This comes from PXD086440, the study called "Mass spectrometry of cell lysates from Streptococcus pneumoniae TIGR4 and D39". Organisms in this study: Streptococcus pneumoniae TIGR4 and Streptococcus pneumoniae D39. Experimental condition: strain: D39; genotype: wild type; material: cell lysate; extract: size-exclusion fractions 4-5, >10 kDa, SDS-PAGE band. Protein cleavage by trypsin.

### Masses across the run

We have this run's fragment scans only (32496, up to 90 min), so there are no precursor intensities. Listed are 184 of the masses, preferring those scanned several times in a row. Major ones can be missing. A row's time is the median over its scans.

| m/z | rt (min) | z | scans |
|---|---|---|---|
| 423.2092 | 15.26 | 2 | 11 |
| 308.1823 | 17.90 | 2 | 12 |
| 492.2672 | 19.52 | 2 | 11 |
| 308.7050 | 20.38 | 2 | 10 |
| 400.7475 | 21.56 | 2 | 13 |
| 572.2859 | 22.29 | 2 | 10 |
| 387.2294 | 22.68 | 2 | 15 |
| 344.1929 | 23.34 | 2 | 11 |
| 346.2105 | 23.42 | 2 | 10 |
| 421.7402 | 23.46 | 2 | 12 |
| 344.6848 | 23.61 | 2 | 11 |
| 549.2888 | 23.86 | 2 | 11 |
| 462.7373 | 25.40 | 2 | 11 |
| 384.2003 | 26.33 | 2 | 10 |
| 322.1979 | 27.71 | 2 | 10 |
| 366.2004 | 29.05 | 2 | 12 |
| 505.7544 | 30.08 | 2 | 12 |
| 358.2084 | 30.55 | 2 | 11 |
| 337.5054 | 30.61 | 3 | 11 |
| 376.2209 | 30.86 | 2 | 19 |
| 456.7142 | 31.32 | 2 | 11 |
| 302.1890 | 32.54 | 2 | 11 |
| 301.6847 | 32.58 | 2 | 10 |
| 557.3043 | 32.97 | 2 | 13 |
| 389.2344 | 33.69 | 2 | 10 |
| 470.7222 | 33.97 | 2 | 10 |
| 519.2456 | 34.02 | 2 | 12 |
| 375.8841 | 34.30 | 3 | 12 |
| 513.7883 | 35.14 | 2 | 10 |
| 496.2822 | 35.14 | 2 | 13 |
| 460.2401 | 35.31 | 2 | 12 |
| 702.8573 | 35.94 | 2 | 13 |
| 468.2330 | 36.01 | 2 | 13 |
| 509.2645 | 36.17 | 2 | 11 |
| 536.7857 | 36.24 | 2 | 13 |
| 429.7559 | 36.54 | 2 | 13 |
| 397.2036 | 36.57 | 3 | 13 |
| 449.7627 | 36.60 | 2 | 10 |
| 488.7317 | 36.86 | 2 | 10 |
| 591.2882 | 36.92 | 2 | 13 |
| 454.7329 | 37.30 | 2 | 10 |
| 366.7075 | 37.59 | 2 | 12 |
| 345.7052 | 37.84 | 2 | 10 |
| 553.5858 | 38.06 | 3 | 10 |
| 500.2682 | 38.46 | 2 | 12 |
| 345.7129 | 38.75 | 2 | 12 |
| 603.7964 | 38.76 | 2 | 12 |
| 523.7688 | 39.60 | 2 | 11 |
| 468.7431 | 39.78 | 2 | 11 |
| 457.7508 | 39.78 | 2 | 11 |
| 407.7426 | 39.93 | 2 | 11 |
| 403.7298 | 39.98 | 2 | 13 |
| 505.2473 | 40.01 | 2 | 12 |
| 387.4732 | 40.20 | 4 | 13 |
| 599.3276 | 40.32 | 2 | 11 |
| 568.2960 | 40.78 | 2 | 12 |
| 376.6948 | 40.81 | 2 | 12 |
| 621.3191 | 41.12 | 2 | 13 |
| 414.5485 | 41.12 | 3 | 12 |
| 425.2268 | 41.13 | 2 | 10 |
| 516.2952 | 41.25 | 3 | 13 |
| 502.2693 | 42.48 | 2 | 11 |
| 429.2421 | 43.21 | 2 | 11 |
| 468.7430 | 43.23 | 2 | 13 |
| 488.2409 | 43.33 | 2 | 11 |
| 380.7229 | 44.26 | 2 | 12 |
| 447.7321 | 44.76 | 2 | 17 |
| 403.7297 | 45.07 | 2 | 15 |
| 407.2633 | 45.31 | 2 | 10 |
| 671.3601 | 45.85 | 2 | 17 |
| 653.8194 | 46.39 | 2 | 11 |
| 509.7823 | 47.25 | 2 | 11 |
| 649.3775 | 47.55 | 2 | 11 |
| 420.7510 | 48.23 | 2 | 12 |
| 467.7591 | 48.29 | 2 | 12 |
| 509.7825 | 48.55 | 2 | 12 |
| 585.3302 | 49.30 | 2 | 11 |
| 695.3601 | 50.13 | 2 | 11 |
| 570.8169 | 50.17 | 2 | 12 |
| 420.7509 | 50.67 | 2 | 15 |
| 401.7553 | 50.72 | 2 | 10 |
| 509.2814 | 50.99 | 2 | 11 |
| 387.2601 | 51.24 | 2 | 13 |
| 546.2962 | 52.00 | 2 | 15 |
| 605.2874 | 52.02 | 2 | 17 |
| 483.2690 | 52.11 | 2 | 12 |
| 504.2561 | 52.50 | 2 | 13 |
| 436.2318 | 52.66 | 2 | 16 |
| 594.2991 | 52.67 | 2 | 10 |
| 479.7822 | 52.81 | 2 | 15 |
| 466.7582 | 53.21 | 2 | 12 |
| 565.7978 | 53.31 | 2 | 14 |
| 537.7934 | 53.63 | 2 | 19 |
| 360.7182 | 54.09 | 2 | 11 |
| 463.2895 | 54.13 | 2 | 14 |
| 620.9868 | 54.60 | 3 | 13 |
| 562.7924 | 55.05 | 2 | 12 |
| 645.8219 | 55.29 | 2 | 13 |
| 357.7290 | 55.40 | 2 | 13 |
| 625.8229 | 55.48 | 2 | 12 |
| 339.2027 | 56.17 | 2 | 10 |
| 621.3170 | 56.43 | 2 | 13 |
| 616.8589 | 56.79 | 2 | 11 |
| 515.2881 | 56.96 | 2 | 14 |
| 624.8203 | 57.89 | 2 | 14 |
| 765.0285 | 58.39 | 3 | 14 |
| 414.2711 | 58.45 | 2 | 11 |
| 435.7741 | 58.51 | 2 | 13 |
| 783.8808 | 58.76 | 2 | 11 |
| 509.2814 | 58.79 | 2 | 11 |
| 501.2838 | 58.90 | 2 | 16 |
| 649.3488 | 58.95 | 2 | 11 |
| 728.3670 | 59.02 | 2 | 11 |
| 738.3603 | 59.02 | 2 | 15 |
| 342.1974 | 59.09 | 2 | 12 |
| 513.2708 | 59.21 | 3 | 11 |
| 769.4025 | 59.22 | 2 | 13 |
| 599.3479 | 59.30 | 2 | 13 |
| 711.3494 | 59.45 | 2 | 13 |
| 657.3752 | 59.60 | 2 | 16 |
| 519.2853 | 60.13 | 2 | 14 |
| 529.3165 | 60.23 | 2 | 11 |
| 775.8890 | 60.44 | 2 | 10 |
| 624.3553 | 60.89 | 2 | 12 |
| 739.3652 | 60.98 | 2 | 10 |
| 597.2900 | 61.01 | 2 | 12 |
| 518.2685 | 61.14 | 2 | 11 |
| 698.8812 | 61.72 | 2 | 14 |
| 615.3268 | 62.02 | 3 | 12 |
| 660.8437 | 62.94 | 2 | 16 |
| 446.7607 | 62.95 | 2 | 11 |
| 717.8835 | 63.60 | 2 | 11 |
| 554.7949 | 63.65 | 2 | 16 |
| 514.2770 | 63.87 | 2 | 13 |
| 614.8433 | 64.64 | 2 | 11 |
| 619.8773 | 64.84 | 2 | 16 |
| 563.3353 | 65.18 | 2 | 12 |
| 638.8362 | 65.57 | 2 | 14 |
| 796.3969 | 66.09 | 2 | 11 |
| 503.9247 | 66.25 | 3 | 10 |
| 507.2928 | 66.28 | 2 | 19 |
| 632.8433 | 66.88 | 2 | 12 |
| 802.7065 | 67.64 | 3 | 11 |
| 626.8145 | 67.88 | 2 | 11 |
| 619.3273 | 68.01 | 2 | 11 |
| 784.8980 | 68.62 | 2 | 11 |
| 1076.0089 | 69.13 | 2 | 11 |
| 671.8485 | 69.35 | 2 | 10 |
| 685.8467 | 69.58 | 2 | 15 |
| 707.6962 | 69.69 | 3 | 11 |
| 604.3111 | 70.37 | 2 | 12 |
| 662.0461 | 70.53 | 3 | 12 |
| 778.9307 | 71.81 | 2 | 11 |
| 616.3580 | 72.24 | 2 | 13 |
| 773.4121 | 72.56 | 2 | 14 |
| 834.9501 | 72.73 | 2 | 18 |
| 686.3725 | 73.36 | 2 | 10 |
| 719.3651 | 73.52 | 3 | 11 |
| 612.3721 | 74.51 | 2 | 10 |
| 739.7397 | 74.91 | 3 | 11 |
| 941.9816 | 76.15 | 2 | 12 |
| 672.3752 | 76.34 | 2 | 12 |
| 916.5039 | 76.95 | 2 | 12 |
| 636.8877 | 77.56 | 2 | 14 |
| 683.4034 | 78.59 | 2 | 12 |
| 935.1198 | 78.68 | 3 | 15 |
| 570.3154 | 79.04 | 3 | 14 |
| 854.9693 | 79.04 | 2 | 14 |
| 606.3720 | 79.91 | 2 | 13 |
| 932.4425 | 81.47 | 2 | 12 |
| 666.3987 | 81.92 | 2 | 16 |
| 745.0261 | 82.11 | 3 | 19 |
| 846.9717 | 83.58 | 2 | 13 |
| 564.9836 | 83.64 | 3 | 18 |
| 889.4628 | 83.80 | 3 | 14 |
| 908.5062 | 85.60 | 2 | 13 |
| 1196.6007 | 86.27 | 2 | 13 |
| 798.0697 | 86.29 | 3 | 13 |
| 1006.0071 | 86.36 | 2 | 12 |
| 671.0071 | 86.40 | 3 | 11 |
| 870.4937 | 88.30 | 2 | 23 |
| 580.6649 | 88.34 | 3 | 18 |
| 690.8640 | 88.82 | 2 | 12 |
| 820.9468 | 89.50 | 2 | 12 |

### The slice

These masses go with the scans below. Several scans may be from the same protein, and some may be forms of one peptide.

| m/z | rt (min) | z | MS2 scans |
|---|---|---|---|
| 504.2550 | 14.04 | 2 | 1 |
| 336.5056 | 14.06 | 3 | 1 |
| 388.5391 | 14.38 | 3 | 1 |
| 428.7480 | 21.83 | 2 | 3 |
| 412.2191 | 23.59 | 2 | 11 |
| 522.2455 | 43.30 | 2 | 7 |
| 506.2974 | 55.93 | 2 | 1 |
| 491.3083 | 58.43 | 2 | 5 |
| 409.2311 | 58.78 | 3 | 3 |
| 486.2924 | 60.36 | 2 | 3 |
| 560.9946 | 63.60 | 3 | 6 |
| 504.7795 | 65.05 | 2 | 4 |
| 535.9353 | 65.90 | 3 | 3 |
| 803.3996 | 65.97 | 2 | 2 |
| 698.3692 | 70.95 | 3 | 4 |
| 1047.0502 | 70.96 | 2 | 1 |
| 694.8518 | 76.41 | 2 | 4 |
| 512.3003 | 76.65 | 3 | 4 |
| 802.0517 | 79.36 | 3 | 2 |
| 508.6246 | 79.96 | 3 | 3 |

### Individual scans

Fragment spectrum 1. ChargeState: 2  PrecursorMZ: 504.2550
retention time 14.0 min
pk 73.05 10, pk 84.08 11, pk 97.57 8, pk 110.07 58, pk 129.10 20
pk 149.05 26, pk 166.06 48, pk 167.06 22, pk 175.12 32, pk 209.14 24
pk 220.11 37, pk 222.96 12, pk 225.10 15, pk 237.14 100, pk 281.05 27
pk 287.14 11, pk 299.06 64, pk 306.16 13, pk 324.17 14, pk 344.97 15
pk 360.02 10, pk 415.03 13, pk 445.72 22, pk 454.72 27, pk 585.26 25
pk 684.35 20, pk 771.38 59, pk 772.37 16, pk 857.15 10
Marked peaks: y1 at 175.12, y6 at 684.35, y7 at 771.38, y8++ at 454.72, b2 at 237.14, b3 at 324.17, y2-NH3 at 287.14, y8-H2O++ at 445.72, b3-H2O at 306.16, a2 at 209.14, internal HS at 225.10, H immonium at 110.07
Suggested sequence: VHSVGHSER
Probability correct: 0.99
Protein: Valine--tRNA ligase (valS, Q97S45)

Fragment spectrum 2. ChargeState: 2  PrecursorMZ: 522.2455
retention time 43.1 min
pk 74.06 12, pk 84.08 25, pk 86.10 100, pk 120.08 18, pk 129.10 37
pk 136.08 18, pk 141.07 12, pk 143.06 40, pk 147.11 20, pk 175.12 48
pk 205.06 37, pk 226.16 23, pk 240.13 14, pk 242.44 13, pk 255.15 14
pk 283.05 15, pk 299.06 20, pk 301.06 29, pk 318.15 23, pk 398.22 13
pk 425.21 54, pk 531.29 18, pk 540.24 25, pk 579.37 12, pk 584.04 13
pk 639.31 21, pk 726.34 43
Marked peaks: y1 at 175.12, y3 at 425.21, y4 at 540.24, y5 at 639.31, y6 at 726.34, b2 at 205.06, b3 at 318.15, L/I immonium at 86.10, Y immonium at 136.08
Suggested sequence: M[Oxidation]GLSVDYSR
Probability correct: 0.99
Protein: Valine--tRNA ligase (valS, Q97S45)

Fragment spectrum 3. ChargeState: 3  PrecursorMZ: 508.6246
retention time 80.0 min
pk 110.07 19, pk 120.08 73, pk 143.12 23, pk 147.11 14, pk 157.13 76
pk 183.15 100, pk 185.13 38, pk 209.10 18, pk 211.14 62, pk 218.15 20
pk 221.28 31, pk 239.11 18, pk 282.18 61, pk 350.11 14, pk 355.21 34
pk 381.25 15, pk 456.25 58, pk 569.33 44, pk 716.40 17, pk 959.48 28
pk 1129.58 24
Marked peaks: y1 at 147.11, y2 at 218.15, y3 at 355.21, y4 at 456.25, y5 at 569.33, y6 at 716.40, y8 at 959.48, y10 at 1129.58, b2 at 185.13, b3 at 282.18, a2 at 157.13, internal PL-CO at 183.15, internal HA at 209.10, internal PL at 211.14, internal TH at 239.11, H immonium at 110.07, F immonium at 120.08
Suggested sequence: LAPLAVENFLTHAK
Probability correct: 0.99
Protein: Peptidyl-prolyl cis-trans isomerase (SP_0771, A0A0H2UPH6)

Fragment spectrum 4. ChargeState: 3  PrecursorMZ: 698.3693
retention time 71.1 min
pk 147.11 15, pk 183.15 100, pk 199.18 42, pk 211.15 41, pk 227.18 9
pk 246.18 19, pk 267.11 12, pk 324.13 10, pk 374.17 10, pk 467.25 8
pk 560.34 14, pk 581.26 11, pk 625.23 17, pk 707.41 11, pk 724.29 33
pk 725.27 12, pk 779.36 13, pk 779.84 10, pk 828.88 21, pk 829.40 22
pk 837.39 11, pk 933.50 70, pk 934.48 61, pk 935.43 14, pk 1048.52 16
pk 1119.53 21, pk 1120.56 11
Marked peaks: y1 at 147.11, y2 at 246.18, y6 at 560.34, y7 at 707.41, y9 at 933.50, y9++ at 467.25, y10 at 1048.52, y15++ at 779.36, y16++ at 828.88, b2 at 227.18, b16-H2O++ at 837.39, a2 at 199.18, internal HAD at 324.13, internal PEF at 374.17
Suggested sequence: LIPIVGDEHADPEFGTGVVK
Probability correct: 0.90
Protein: a variant or close relative of Valine--tRNA ligase (valS, Q97S45)

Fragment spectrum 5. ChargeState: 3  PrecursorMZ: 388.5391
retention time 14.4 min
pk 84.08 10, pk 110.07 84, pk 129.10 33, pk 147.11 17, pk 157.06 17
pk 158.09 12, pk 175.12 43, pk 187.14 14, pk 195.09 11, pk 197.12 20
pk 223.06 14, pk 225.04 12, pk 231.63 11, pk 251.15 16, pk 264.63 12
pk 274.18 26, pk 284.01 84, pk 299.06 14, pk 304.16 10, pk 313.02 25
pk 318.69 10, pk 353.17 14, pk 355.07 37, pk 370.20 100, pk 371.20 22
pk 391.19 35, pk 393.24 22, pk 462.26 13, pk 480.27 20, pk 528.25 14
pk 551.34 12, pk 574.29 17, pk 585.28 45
Against scan 1, this peptide measures about 156.10 Da heavier. Shared peaks include scan 1's y1. Moved by the same mass: that scan's b2 to 393.24 (b3 here), b3 to 480.27 (b4 here).
Marked peaks: y1 at 175.12, y2 at 304.16, y3 at 391.19, y4 at 528.25, y4++ at 264.63, y5 at 585.28, b3 at 393.24, b3++ at 197.12, b4 at 480.27, y1-NH3 at 158.09, b4-H2O at 462.26, b4-H2O++ at 231.63, internal GH at 195.09, H immonium at 110.07
Suggested sequence: RVHSVGHSER
Probability correct: 0.99
Protein: Valine--tRNA ligase (valS, Q97S45)

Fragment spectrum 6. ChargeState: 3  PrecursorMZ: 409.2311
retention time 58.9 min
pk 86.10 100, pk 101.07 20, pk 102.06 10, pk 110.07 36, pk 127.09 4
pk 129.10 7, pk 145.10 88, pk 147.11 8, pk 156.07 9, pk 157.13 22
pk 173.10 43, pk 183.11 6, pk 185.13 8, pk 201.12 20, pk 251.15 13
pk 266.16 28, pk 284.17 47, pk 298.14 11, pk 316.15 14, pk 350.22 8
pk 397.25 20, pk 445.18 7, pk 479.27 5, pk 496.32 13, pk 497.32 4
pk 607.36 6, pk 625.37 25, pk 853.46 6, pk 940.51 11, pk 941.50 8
Marked peaks: y1 at 147.11, y2 at 284.17, y3 at 397.25, y4 at 496.32, y5 at 625.37, y7 at 853.46, y8 at 940.51, y1-H2O at 129.10, y2-H2O at 266.16, y5-H2O at 607.36, a2 at 145.10, internal AL-CO at 157.13, internal LS-H2O at 183.11, internal AL at 185.13, internal LS at 201.12, internal IH at 251.15, internal LSD-H2O at 298.14, internal LSD at 316.15, internal VIH at 350.22, L/I immonium at 86.10, E immonium at 102.06, H immonium at 110.07
Suggested sequence: TALSDIEVIHK
Probability correct: 0.99
Protein: Valine--tRNA ligase (valS, Q97S45)

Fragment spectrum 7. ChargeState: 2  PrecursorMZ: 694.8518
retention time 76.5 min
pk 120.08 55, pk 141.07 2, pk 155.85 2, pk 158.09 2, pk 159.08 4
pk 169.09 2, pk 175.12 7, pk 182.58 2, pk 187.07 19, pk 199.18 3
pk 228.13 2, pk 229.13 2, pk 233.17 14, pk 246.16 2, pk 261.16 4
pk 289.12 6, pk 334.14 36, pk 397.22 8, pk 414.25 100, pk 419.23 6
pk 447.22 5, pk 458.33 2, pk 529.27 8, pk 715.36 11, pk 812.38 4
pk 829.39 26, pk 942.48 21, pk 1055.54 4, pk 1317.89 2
Marked peaks: y1 at 175.12, y2 at 246.16, y4 at 414.25, y5 at 529.27, y6 at 715.36, y7 at 829.39, y8 at 942.48, b2 at 187.07, b3 at 334.14, b4 at 447.22, y1-NH3 at 158.09, y2-NH3 at 229.13, y4-NH3 at 397.22, y7-NH3 at 812.38, a2 at 159.08, a4 at 419.23, internal IN at 228.13, F immonium at 120.08
Suggested sequence: GEFIINWDPAAR
Probability correct: 0.99
Protein: Valine--tRNA ligase (valS, Q97S45)

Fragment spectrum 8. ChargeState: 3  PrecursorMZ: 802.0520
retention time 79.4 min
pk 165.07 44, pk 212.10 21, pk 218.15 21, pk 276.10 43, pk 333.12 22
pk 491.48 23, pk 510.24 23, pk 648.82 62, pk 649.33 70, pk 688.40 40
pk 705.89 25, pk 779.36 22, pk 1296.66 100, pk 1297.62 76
Marked peaks: y2 at 218.15, y7 at 688.40, y13 at 1296.66, y13++ at 648.82, b2 at 276.10, b3 at 333.12, b2-CH4SO at 212.10, y13++ isotope at 649.33
Suggested sequence: M[Oxidation]QGFDTLWLPGMDHAGIATQAK
Probability correct: 0.60
Protein: Valine--tRNA ligase (valS, Q97S45), if the peptide is right

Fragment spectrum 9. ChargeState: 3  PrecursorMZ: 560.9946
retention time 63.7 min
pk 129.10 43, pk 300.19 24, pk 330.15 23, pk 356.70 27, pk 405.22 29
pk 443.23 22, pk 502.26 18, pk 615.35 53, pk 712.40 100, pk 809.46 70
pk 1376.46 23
Marked peaks: y6 at 615.35, y7 at 712.40, y7++ at 356.70, y8 at 809.46, y1-H2O at 129.10, b4-NH3 at 443.23
Suggested sequence: AKPYSIVIPPPNVTGK
Probability correct: 0.60
Protein: Valine--tRNA ligase (valS, Q97S45), if the peptide is right

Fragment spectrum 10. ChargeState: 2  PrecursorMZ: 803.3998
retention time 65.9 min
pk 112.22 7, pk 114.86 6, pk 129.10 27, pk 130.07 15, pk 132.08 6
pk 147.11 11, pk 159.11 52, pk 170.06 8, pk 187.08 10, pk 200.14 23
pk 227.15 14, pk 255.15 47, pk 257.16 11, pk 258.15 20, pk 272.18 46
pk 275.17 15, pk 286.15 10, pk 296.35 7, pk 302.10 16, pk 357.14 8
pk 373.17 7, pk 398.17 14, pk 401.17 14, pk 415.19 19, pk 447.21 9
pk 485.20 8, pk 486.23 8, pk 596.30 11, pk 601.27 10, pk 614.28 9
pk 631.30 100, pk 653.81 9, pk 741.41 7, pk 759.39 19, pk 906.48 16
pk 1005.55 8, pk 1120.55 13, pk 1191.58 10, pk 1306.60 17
Marked peaks: y1 at 147.11, y2 at 275.17, y4 at 447.21, y6 at 631.30, y7 at 759.39, y8 at 906.48, y9 at 1005.55, y10 at 1120.55, y11 at 1191.58, y11++ at 596.30, y12 at 1306.60, y12++ at 653.81, b3 at 415.19, b4 at 486.23, b5 at 601.27, y1-H2O at 129.10, y2-NH3 at 258.15, y3-NH3 at 373.17, y6-NH3 at 614.28, a2 at 272.18, internal PSGD at 357.14
Suggested sequence: WLDADVFKPSGDQK
Probability correct: 0.99
Protein: Valine--tRNA ligase (valS, Q97S45)

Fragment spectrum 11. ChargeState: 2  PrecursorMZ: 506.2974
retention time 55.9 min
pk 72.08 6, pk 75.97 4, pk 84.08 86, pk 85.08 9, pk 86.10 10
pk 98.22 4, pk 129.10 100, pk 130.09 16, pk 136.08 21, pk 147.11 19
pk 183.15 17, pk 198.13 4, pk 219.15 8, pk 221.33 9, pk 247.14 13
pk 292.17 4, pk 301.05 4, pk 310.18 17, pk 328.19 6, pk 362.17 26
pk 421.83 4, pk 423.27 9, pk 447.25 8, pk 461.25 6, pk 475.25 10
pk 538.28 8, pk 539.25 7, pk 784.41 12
Marked peaks: y1 at 147.11, y2 at 310.18, y3 at 423.27, y4 at 538.28, y6 at 784.41, y1-H2O at 129.10, y1-NH3 at 130.09, y2-H2O at 292.17, internal VDL at 328.19, internal FVD at 362.17, internal FVDL at 475.25, V immonium at 72.08, K-NH3 immonium at 84.08, L/I immonium at 86.10, Y immonium at 136.08
Suggested sequence: KVFVDLYK
Probability correct: 0.99
Protein: Valine--tRNA ligase (valS, Q97S45) (or a close relative)

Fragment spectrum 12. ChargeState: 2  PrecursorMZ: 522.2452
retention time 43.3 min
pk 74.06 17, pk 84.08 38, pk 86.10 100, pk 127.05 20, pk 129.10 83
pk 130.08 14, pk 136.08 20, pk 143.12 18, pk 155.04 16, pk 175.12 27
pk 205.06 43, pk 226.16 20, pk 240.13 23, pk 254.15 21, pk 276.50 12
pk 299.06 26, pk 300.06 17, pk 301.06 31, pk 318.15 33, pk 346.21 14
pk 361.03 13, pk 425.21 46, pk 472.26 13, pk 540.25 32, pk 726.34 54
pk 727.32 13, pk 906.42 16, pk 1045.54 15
Same precursor as scan 2 and at about the same time. The peaks in common include that scan's b2, b3, y1, y3, y4 and y6.
Marked peaks: y1 at 175.12, y3 at 425.21, y4 at 540.25, y6 at 726.34, b2 at 205.06, b3 at 318.15, b3-CH4SO at 254.15, L/I immonium at 86.10, Y immonium at 136.08
Suggested sequence: M[Oxidation]GLSVDYSR
Probability correct: 0.99
Protein: Valine--tRNA ligase (valS, Q97S45)

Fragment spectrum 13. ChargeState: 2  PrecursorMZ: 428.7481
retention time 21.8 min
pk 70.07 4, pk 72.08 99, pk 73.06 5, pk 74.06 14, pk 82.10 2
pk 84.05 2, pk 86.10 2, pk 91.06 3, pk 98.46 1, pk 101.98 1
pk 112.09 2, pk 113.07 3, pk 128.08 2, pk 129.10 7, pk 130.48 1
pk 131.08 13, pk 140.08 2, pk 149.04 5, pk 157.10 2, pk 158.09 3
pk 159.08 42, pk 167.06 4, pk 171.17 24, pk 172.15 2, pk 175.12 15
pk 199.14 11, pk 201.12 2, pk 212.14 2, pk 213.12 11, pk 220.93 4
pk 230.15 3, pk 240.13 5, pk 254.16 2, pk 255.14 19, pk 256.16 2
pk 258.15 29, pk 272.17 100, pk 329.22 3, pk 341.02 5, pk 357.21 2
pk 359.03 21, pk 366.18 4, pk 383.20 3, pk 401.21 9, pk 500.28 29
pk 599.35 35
Marked peaks: y1 at 175.12, y2 at 272.17, y3 at 401.21, y4 at 500.28, y5 at 599.35, b2 at 159.08, b3 at 258.15, b4 at 357.21, y1-NH3 at 158.09, y2-H2O at 254.16, y2-NH3 at 255.14, y3-H2O at 383.20, b3-H2O at 240.13, a1 at 74.06, a2 at 131.08, a3 at 230.15, a4 at 329.22, internal GV-CO at 129.10, internal GV at 157.10, internal VV at 199.14, P immonium at 70.07, V immonium at 72.08, E-H2O immonium at 84.05, R-NH3 immonium at 112.09
Suggested sequence: TGVVVEPR
Probability correct: 0.99
Protein: Valine--tRNA ligase (valS, Q97S45)

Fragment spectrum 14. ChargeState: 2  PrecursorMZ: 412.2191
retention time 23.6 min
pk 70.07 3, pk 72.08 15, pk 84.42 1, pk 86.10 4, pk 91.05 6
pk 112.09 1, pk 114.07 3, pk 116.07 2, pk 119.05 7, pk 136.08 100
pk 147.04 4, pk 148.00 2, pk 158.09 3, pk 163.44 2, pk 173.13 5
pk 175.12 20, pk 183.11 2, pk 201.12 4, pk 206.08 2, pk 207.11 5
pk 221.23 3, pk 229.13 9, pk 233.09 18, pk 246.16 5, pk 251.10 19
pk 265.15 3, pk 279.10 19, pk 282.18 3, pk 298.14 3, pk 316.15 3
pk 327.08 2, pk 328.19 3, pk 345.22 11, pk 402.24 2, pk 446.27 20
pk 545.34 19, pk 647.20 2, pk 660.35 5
Marked peaks: y1 at 175.12, y2 at 246.16, y3 at 345.22, y4 at 446.27, y5 at 545.34, b2 at 279.10, y1-NH3 at 158.09, y2-NH3 at 229.13, y3-NH3 at 328.19, a2 at 251.10, internal VT-CO at 173.13, internal VT-H2O at 183.11, internal VT at 201.12, V immonium at 72.08, Y immonium at 136.08
Suggested sequence: YDVTVAR
Probability correct: 0.99
Protein: a variant or close relative of Valine--tRNA ligase (valS, Q97S45)

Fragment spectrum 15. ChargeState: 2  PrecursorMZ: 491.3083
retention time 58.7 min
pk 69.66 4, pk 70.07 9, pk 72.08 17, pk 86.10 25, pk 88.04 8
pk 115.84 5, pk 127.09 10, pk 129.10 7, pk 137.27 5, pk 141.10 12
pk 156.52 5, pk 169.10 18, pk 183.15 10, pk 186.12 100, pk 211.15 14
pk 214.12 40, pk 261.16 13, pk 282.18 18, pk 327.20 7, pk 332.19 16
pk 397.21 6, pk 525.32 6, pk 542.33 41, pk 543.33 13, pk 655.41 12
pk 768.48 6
Marked peaks: y2 at 261.16, y3 at 332.19, y5 at 542.33, b2 at 214.12, b3 at 327.20, y1-H2O at 129.10, a2 at 186.12, internal LP-CO at 183.15, internal LP at 211.15, internal PIA at 282.18, P immonium at 70.07, V immonium at 72.08, L/I immonium at 86.10
Suggested sequence: NVILPIANK
Probability correct: 0.99
Protein: Valine--tRNA ligase (valS, Q97S45)

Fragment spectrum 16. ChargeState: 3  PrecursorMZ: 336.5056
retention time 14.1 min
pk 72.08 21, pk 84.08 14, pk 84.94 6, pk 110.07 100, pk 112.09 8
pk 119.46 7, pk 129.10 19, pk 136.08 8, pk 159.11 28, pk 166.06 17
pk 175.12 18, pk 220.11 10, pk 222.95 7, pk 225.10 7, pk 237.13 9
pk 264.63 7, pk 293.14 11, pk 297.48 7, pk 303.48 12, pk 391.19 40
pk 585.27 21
Compared with scan 5, the neutral mass is about 156.10 Da lighter. The peaks in common include scan 5's y1, y3, y4++ and y5. Shifted by that mass: that scan's b3 to 237.13 (b2 here).
Marked peaks: y1 at 175.12, y3 at 391.19, y4++ at 264.63, y5 at 585.27, y5++ at 293.14, y8+++ at 303.48, b2 at 237.13, internal HS at 225.10, V immonium at 72.08, H immonium at 110.07, R-NH3 immonium at 112.09
Suggested sequence: VHSVGHSER
Probability correct: 0.99
Protein: Valine--tRNA ligase (valS, Q97S45)

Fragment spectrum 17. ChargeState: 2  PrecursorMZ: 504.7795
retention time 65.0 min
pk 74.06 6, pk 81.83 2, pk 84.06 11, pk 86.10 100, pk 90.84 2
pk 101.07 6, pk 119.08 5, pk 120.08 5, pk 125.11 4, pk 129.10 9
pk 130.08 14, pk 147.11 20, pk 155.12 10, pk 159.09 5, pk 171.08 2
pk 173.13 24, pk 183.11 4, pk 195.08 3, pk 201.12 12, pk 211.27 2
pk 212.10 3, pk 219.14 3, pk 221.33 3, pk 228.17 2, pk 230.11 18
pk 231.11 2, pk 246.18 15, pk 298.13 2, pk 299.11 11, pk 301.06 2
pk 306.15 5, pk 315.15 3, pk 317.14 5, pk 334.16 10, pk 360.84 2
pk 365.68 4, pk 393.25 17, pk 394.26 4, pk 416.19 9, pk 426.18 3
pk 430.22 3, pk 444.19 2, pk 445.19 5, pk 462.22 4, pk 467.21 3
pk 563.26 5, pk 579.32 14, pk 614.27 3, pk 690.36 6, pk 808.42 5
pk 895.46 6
Marked peaks: y1 at 147.11, y2 at 246.18, y3 at 393.25, y4 at 579.32, y6 at 808.42, y7 at 895.46, b2 at 201.12, b4 at 430.22, y1-H2O at 129.10, y2-H2O at 228.17, y5-NH3 at 690.36, b2-H2O at 183.11, a2 at 173.13, internal TQ-H2O at 212.10, internal TQ at 230.11, internal QW at 315.15, internal STQ at 317.14, internal TQWF at 563.26, L/I immonium at 86.10, Q immonium at 101.07, F immonium at 120.08, W immonium at 159.09
Suggested sequence: LSTQWFVK
Probability correct: 0.99
Protein: Valine--tRNA ligase (valS, Q97S45)

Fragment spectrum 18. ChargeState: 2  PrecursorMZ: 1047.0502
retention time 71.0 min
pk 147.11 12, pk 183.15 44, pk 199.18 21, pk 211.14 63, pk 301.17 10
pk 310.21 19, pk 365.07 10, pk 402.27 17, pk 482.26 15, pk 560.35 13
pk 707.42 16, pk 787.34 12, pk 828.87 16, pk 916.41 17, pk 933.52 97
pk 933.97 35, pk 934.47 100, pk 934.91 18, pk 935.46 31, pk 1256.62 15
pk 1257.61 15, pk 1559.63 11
The same neutral mass as scan 4, at another charge and at about the same time. Shared peaks include scan 4's y1, y6 and y7.
Marked peaks: y1 at 147.11, y4 at 402.27, y6 at 560.35, y7 at 707.42, y12 at 1256.62, y18++ at 933.97, a2 at 199.18, internal PIV at 310.21
Suggested sequence: LIPIVGDEHADPEFGTGVVK
Probability correct: 0.90
Protein: a variant or close relative of Valine--tRNA ligase (valS, Q97S45)

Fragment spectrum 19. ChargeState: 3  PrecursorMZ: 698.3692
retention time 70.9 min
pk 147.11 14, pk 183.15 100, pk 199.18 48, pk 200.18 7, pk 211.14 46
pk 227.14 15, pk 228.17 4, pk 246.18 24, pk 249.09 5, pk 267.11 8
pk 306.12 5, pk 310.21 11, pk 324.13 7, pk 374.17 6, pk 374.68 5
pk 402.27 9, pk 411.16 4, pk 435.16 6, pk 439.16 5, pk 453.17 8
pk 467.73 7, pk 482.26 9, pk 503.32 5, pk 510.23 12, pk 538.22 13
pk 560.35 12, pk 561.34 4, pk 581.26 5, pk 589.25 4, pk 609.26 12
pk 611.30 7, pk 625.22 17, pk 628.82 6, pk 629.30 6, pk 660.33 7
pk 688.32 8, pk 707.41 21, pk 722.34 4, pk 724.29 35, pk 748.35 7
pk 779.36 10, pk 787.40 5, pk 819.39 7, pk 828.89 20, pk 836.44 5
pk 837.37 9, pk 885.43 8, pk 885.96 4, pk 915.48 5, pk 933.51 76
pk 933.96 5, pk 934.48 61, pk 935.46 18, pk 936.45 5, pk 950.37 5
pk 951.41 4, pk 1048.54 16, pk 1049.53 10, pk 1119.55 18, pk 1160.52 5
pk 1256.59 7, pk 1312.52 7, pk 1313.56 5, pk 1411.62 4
Same neutral mass as scan 18, at another charge and at about the same time. Recurring here: scan 18's y1, y4, y6, y7 and y18++.
Marked peaks: y1 at 147.11, y2 at 246.18, y4 at 402.27, y5 at 503.32, y6 at 560.35, y7 at 707.41, y8 at 836.44, y9 at 933.51, y10 at 1048.54, y11 at 1119.55, y12++ at 628.82, y15++ at 779.36, y16++ at 828.89, y17++ at 885.43, y18++ at 933.96, y2-H2O at 228.17, y9-H2O at 915.48, internal PIV at 310.21, internal HAD at 324.13, internal PEF at 374.17, internal GDEH at 439.16, internal DEHA at 453.17, internal PIVGDE at 611.30
Suggested sequence: LIPIVGDEHADPEFGTGVVK
Probability correct: 0.99
Protein: a variant or close relative of Valine--tRNA ligase (valS, Q97S45)

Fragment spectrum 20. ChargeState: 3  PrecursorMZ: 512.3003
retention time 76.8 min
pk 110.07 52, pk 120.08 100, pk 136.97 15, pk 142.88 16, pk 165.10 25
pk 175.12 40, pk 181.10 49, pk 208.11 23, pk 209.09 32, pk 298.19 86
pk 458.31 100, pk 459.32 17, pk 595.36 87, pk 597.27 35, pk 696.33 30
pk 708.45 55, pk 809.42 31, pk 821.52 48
Marked peaks: y1 at 175.12, y4 at 458.31, y5 at 595.36, y5++ at 298.19, y6 at 708.45, y7 at 821.52, b2-H2O at 208.11, b2-NH3 at 209.09, b5-H2O at 597.27, b6-H2O at 696.33, b7-H2O at 809.42, H immonium at 110.07, F immonium at 120.08
Suggested sequence: QPFQNVLIHGLIR
Probability correct: 0.90
Protein: Valine--tRNA ligase (valS, Q97S45)

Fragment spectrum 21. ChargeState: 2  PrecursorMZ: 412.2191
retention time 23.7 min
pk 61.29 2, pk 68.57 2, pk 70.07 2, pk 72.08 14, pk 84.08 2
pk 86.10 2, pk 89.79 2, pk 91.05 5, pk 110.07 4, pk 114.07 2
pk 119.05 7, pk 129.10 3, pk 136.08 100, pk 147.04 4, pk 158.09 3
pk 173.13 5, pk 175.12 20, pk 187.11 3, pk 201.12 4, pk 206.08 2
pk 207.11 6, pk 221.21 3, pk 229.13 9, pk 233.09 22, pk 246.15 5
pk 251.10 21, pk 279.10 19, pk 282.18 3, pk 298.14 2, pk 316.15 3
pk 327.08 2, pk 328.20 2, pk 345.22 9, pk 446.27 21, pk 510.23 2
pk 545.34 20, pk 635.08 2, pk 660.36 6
The same precursor as scan 14 and at about the same time. Shared peaks include scan 14's b2, y1, y2, y3, y4 and y5.
Marked peaks: y1 at 175.12, y2 at 246.15, y3 at 345.22, y4 at 446.27, y5 at 545.34, y6 at 660.36, b2 at 279.10, y1-NH3 at 158.09, y2-NH3 at 229.13, y3-NH3 at 328.20, a2 at 251.10, internal VT-CO at 173.13, internal VT at 201.12, internal DVT at 316.15, V immonium at 72.08, Y immonium at 136.08
Suggested sequence: YDVTVAR
Probability correct: 0.99
Protein: a variant or close relative of Valine--tRNA ligase (valS, Q97S45)

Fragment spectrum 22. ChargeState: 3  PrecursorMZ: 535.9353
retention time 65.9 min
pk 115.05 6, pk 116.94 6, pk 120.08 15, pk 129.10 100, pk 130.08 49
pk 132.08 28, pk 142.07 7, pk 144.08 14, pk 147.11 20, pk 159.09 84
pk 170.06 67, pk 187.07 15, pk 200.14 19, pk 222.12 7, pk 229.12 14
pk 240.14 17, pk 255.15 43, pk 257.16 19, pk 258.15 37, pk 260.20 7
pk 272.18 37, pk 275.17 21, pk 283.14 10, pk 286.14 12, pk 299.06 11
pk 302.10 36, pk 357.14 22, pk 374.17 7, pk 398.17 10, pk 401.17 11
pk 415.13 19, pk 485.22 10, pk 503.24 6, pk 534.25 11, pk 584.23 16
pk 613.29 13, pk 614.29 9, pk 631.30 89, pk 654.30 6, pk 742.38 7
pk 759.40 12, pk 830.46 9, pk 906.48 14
The same neutral mass as scan 10, at another charge and at about the same time. Shared peaks include that scan's y1, y2, y6 and y7.
Marked peaks: y1 at 147.11, y2 at 275.17, y5 at 534.25, y6 at 631.30, y7 at 759.40, y1-H2O at 129.10, y2-H2O at 257.16, y2-NH3 at 258.15, y6-H2O at 613.29, y7-NH3 at 742.38, a2 at 272.18, internal DAD at 302.10, internal PSGD at 357.14, internal DADV at 401.17, F immonium at 120.08, W immonium at 159.09
Suggested sequence: WLDADVFKPSGDQK
Probability correct: 0.90
Protein: Valine--tRNA ligase (valS, Q97S45)

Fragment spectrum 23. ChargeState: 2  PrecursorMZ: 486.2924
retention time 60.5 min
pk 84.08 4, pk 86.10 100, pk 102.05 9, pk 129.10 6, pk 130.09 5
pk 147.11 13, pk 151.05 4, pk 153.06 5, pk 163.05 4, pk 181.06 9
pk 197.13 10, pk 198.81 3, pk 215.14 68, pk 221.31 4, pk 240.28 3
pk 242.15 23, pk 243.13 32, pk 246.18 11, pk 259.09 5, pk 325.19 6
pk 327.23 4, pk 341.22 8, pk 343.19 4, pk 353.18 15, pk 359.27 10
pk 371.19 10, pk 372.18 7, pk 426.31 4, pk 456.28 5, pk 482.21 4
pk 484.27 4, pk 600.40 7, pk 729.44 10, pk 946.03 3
Marked peaks: y1 at 147.11, y2 at 246.18, y3 at 359.27, y6 at 600.40, y7 at 729.44, b2 at 243.13, b3 at 372.18, y1-H2O at 129.10, y1-NH3 at 130.09, a2 at 215.14, internal IGA at 242.15, internal EE at 259.09, internal GALV at 341.22, internal EIGA at 371.19, K-NH3 immonium at 84.08, L/I immonium at 86.10, E immonium at 102.05
Suggested sequence: LEEIGALVK
Probability correct: 0.99
Protein: Valine--tRNA ligase (valS, Q97S45)

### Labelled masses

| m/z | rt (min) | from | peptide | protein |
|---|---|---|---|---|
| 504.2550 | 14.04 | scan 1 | VHSVGHSER | valS |
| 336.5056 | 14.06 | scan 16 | VHSVGHSER | valS |
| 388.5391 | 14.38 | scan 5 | RVHSVGHSER | valS |
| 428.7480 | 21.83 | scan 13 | TGVVVEPR | valS |
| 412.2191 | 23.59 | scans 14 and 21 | YDVTVAR | a variant or close relative of valS |
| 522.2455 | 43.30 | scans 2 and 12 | M[Oxidation]GLSVDYSR | valS |
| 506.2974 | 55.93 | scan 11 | KVFVDLYK | valS (or a close relative) |
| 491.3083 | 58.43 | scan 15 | NVILPIANK | valS |
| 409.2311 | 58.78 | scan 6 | TALSDIEVIHK | valS |
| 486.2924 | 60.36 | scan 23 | LEEIGALVK | valS |
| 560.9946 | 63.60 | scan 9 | AKPYSIVIPPPNVTGK (uncertain) | valS, if the peptide is right |
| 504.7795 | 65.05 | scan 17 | LSTQWFVK | valS |
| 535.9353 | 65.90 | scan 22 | WLDADVFKPSGDQK | valS |
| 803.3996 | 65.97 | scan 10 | WLDADVFKPSGDQK | valS |
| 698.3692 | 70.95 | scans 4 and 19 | LIPIVGDEHADPEFGTGVVK | a variant or close relative of valS |
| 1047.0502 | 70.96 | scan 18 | LIPIVGDEHADPEFGTGVVK | a variant or close relative of valS |
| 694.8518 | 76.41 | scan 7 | GEFIINWDPAAR | valS |
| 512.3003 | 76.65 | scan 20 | QPFQNVLIHGLIR | valS |
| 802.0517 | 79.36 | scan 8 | M[Oxidation]QGFDTLWLPGMDHAGIATQAK (uncertain) | valS, if the peptide is right |
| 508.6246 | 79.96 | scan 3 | LAPLAVENFLTHAK | Peptidyl-prolyl cis-trans isomerase (A0A0H2UPH6) |

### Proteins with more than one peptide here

- Scans 1, 2, 4, 5, 6, 7, 10, 11, 12, 13, 14, 15, 16, 17, 18, 19, 20, 21, 22 and 23: 14 peptides of Valine--tRNA ligase (valS, Q97S45) or of its close relatives. Scans 8 and 9 may belong here too.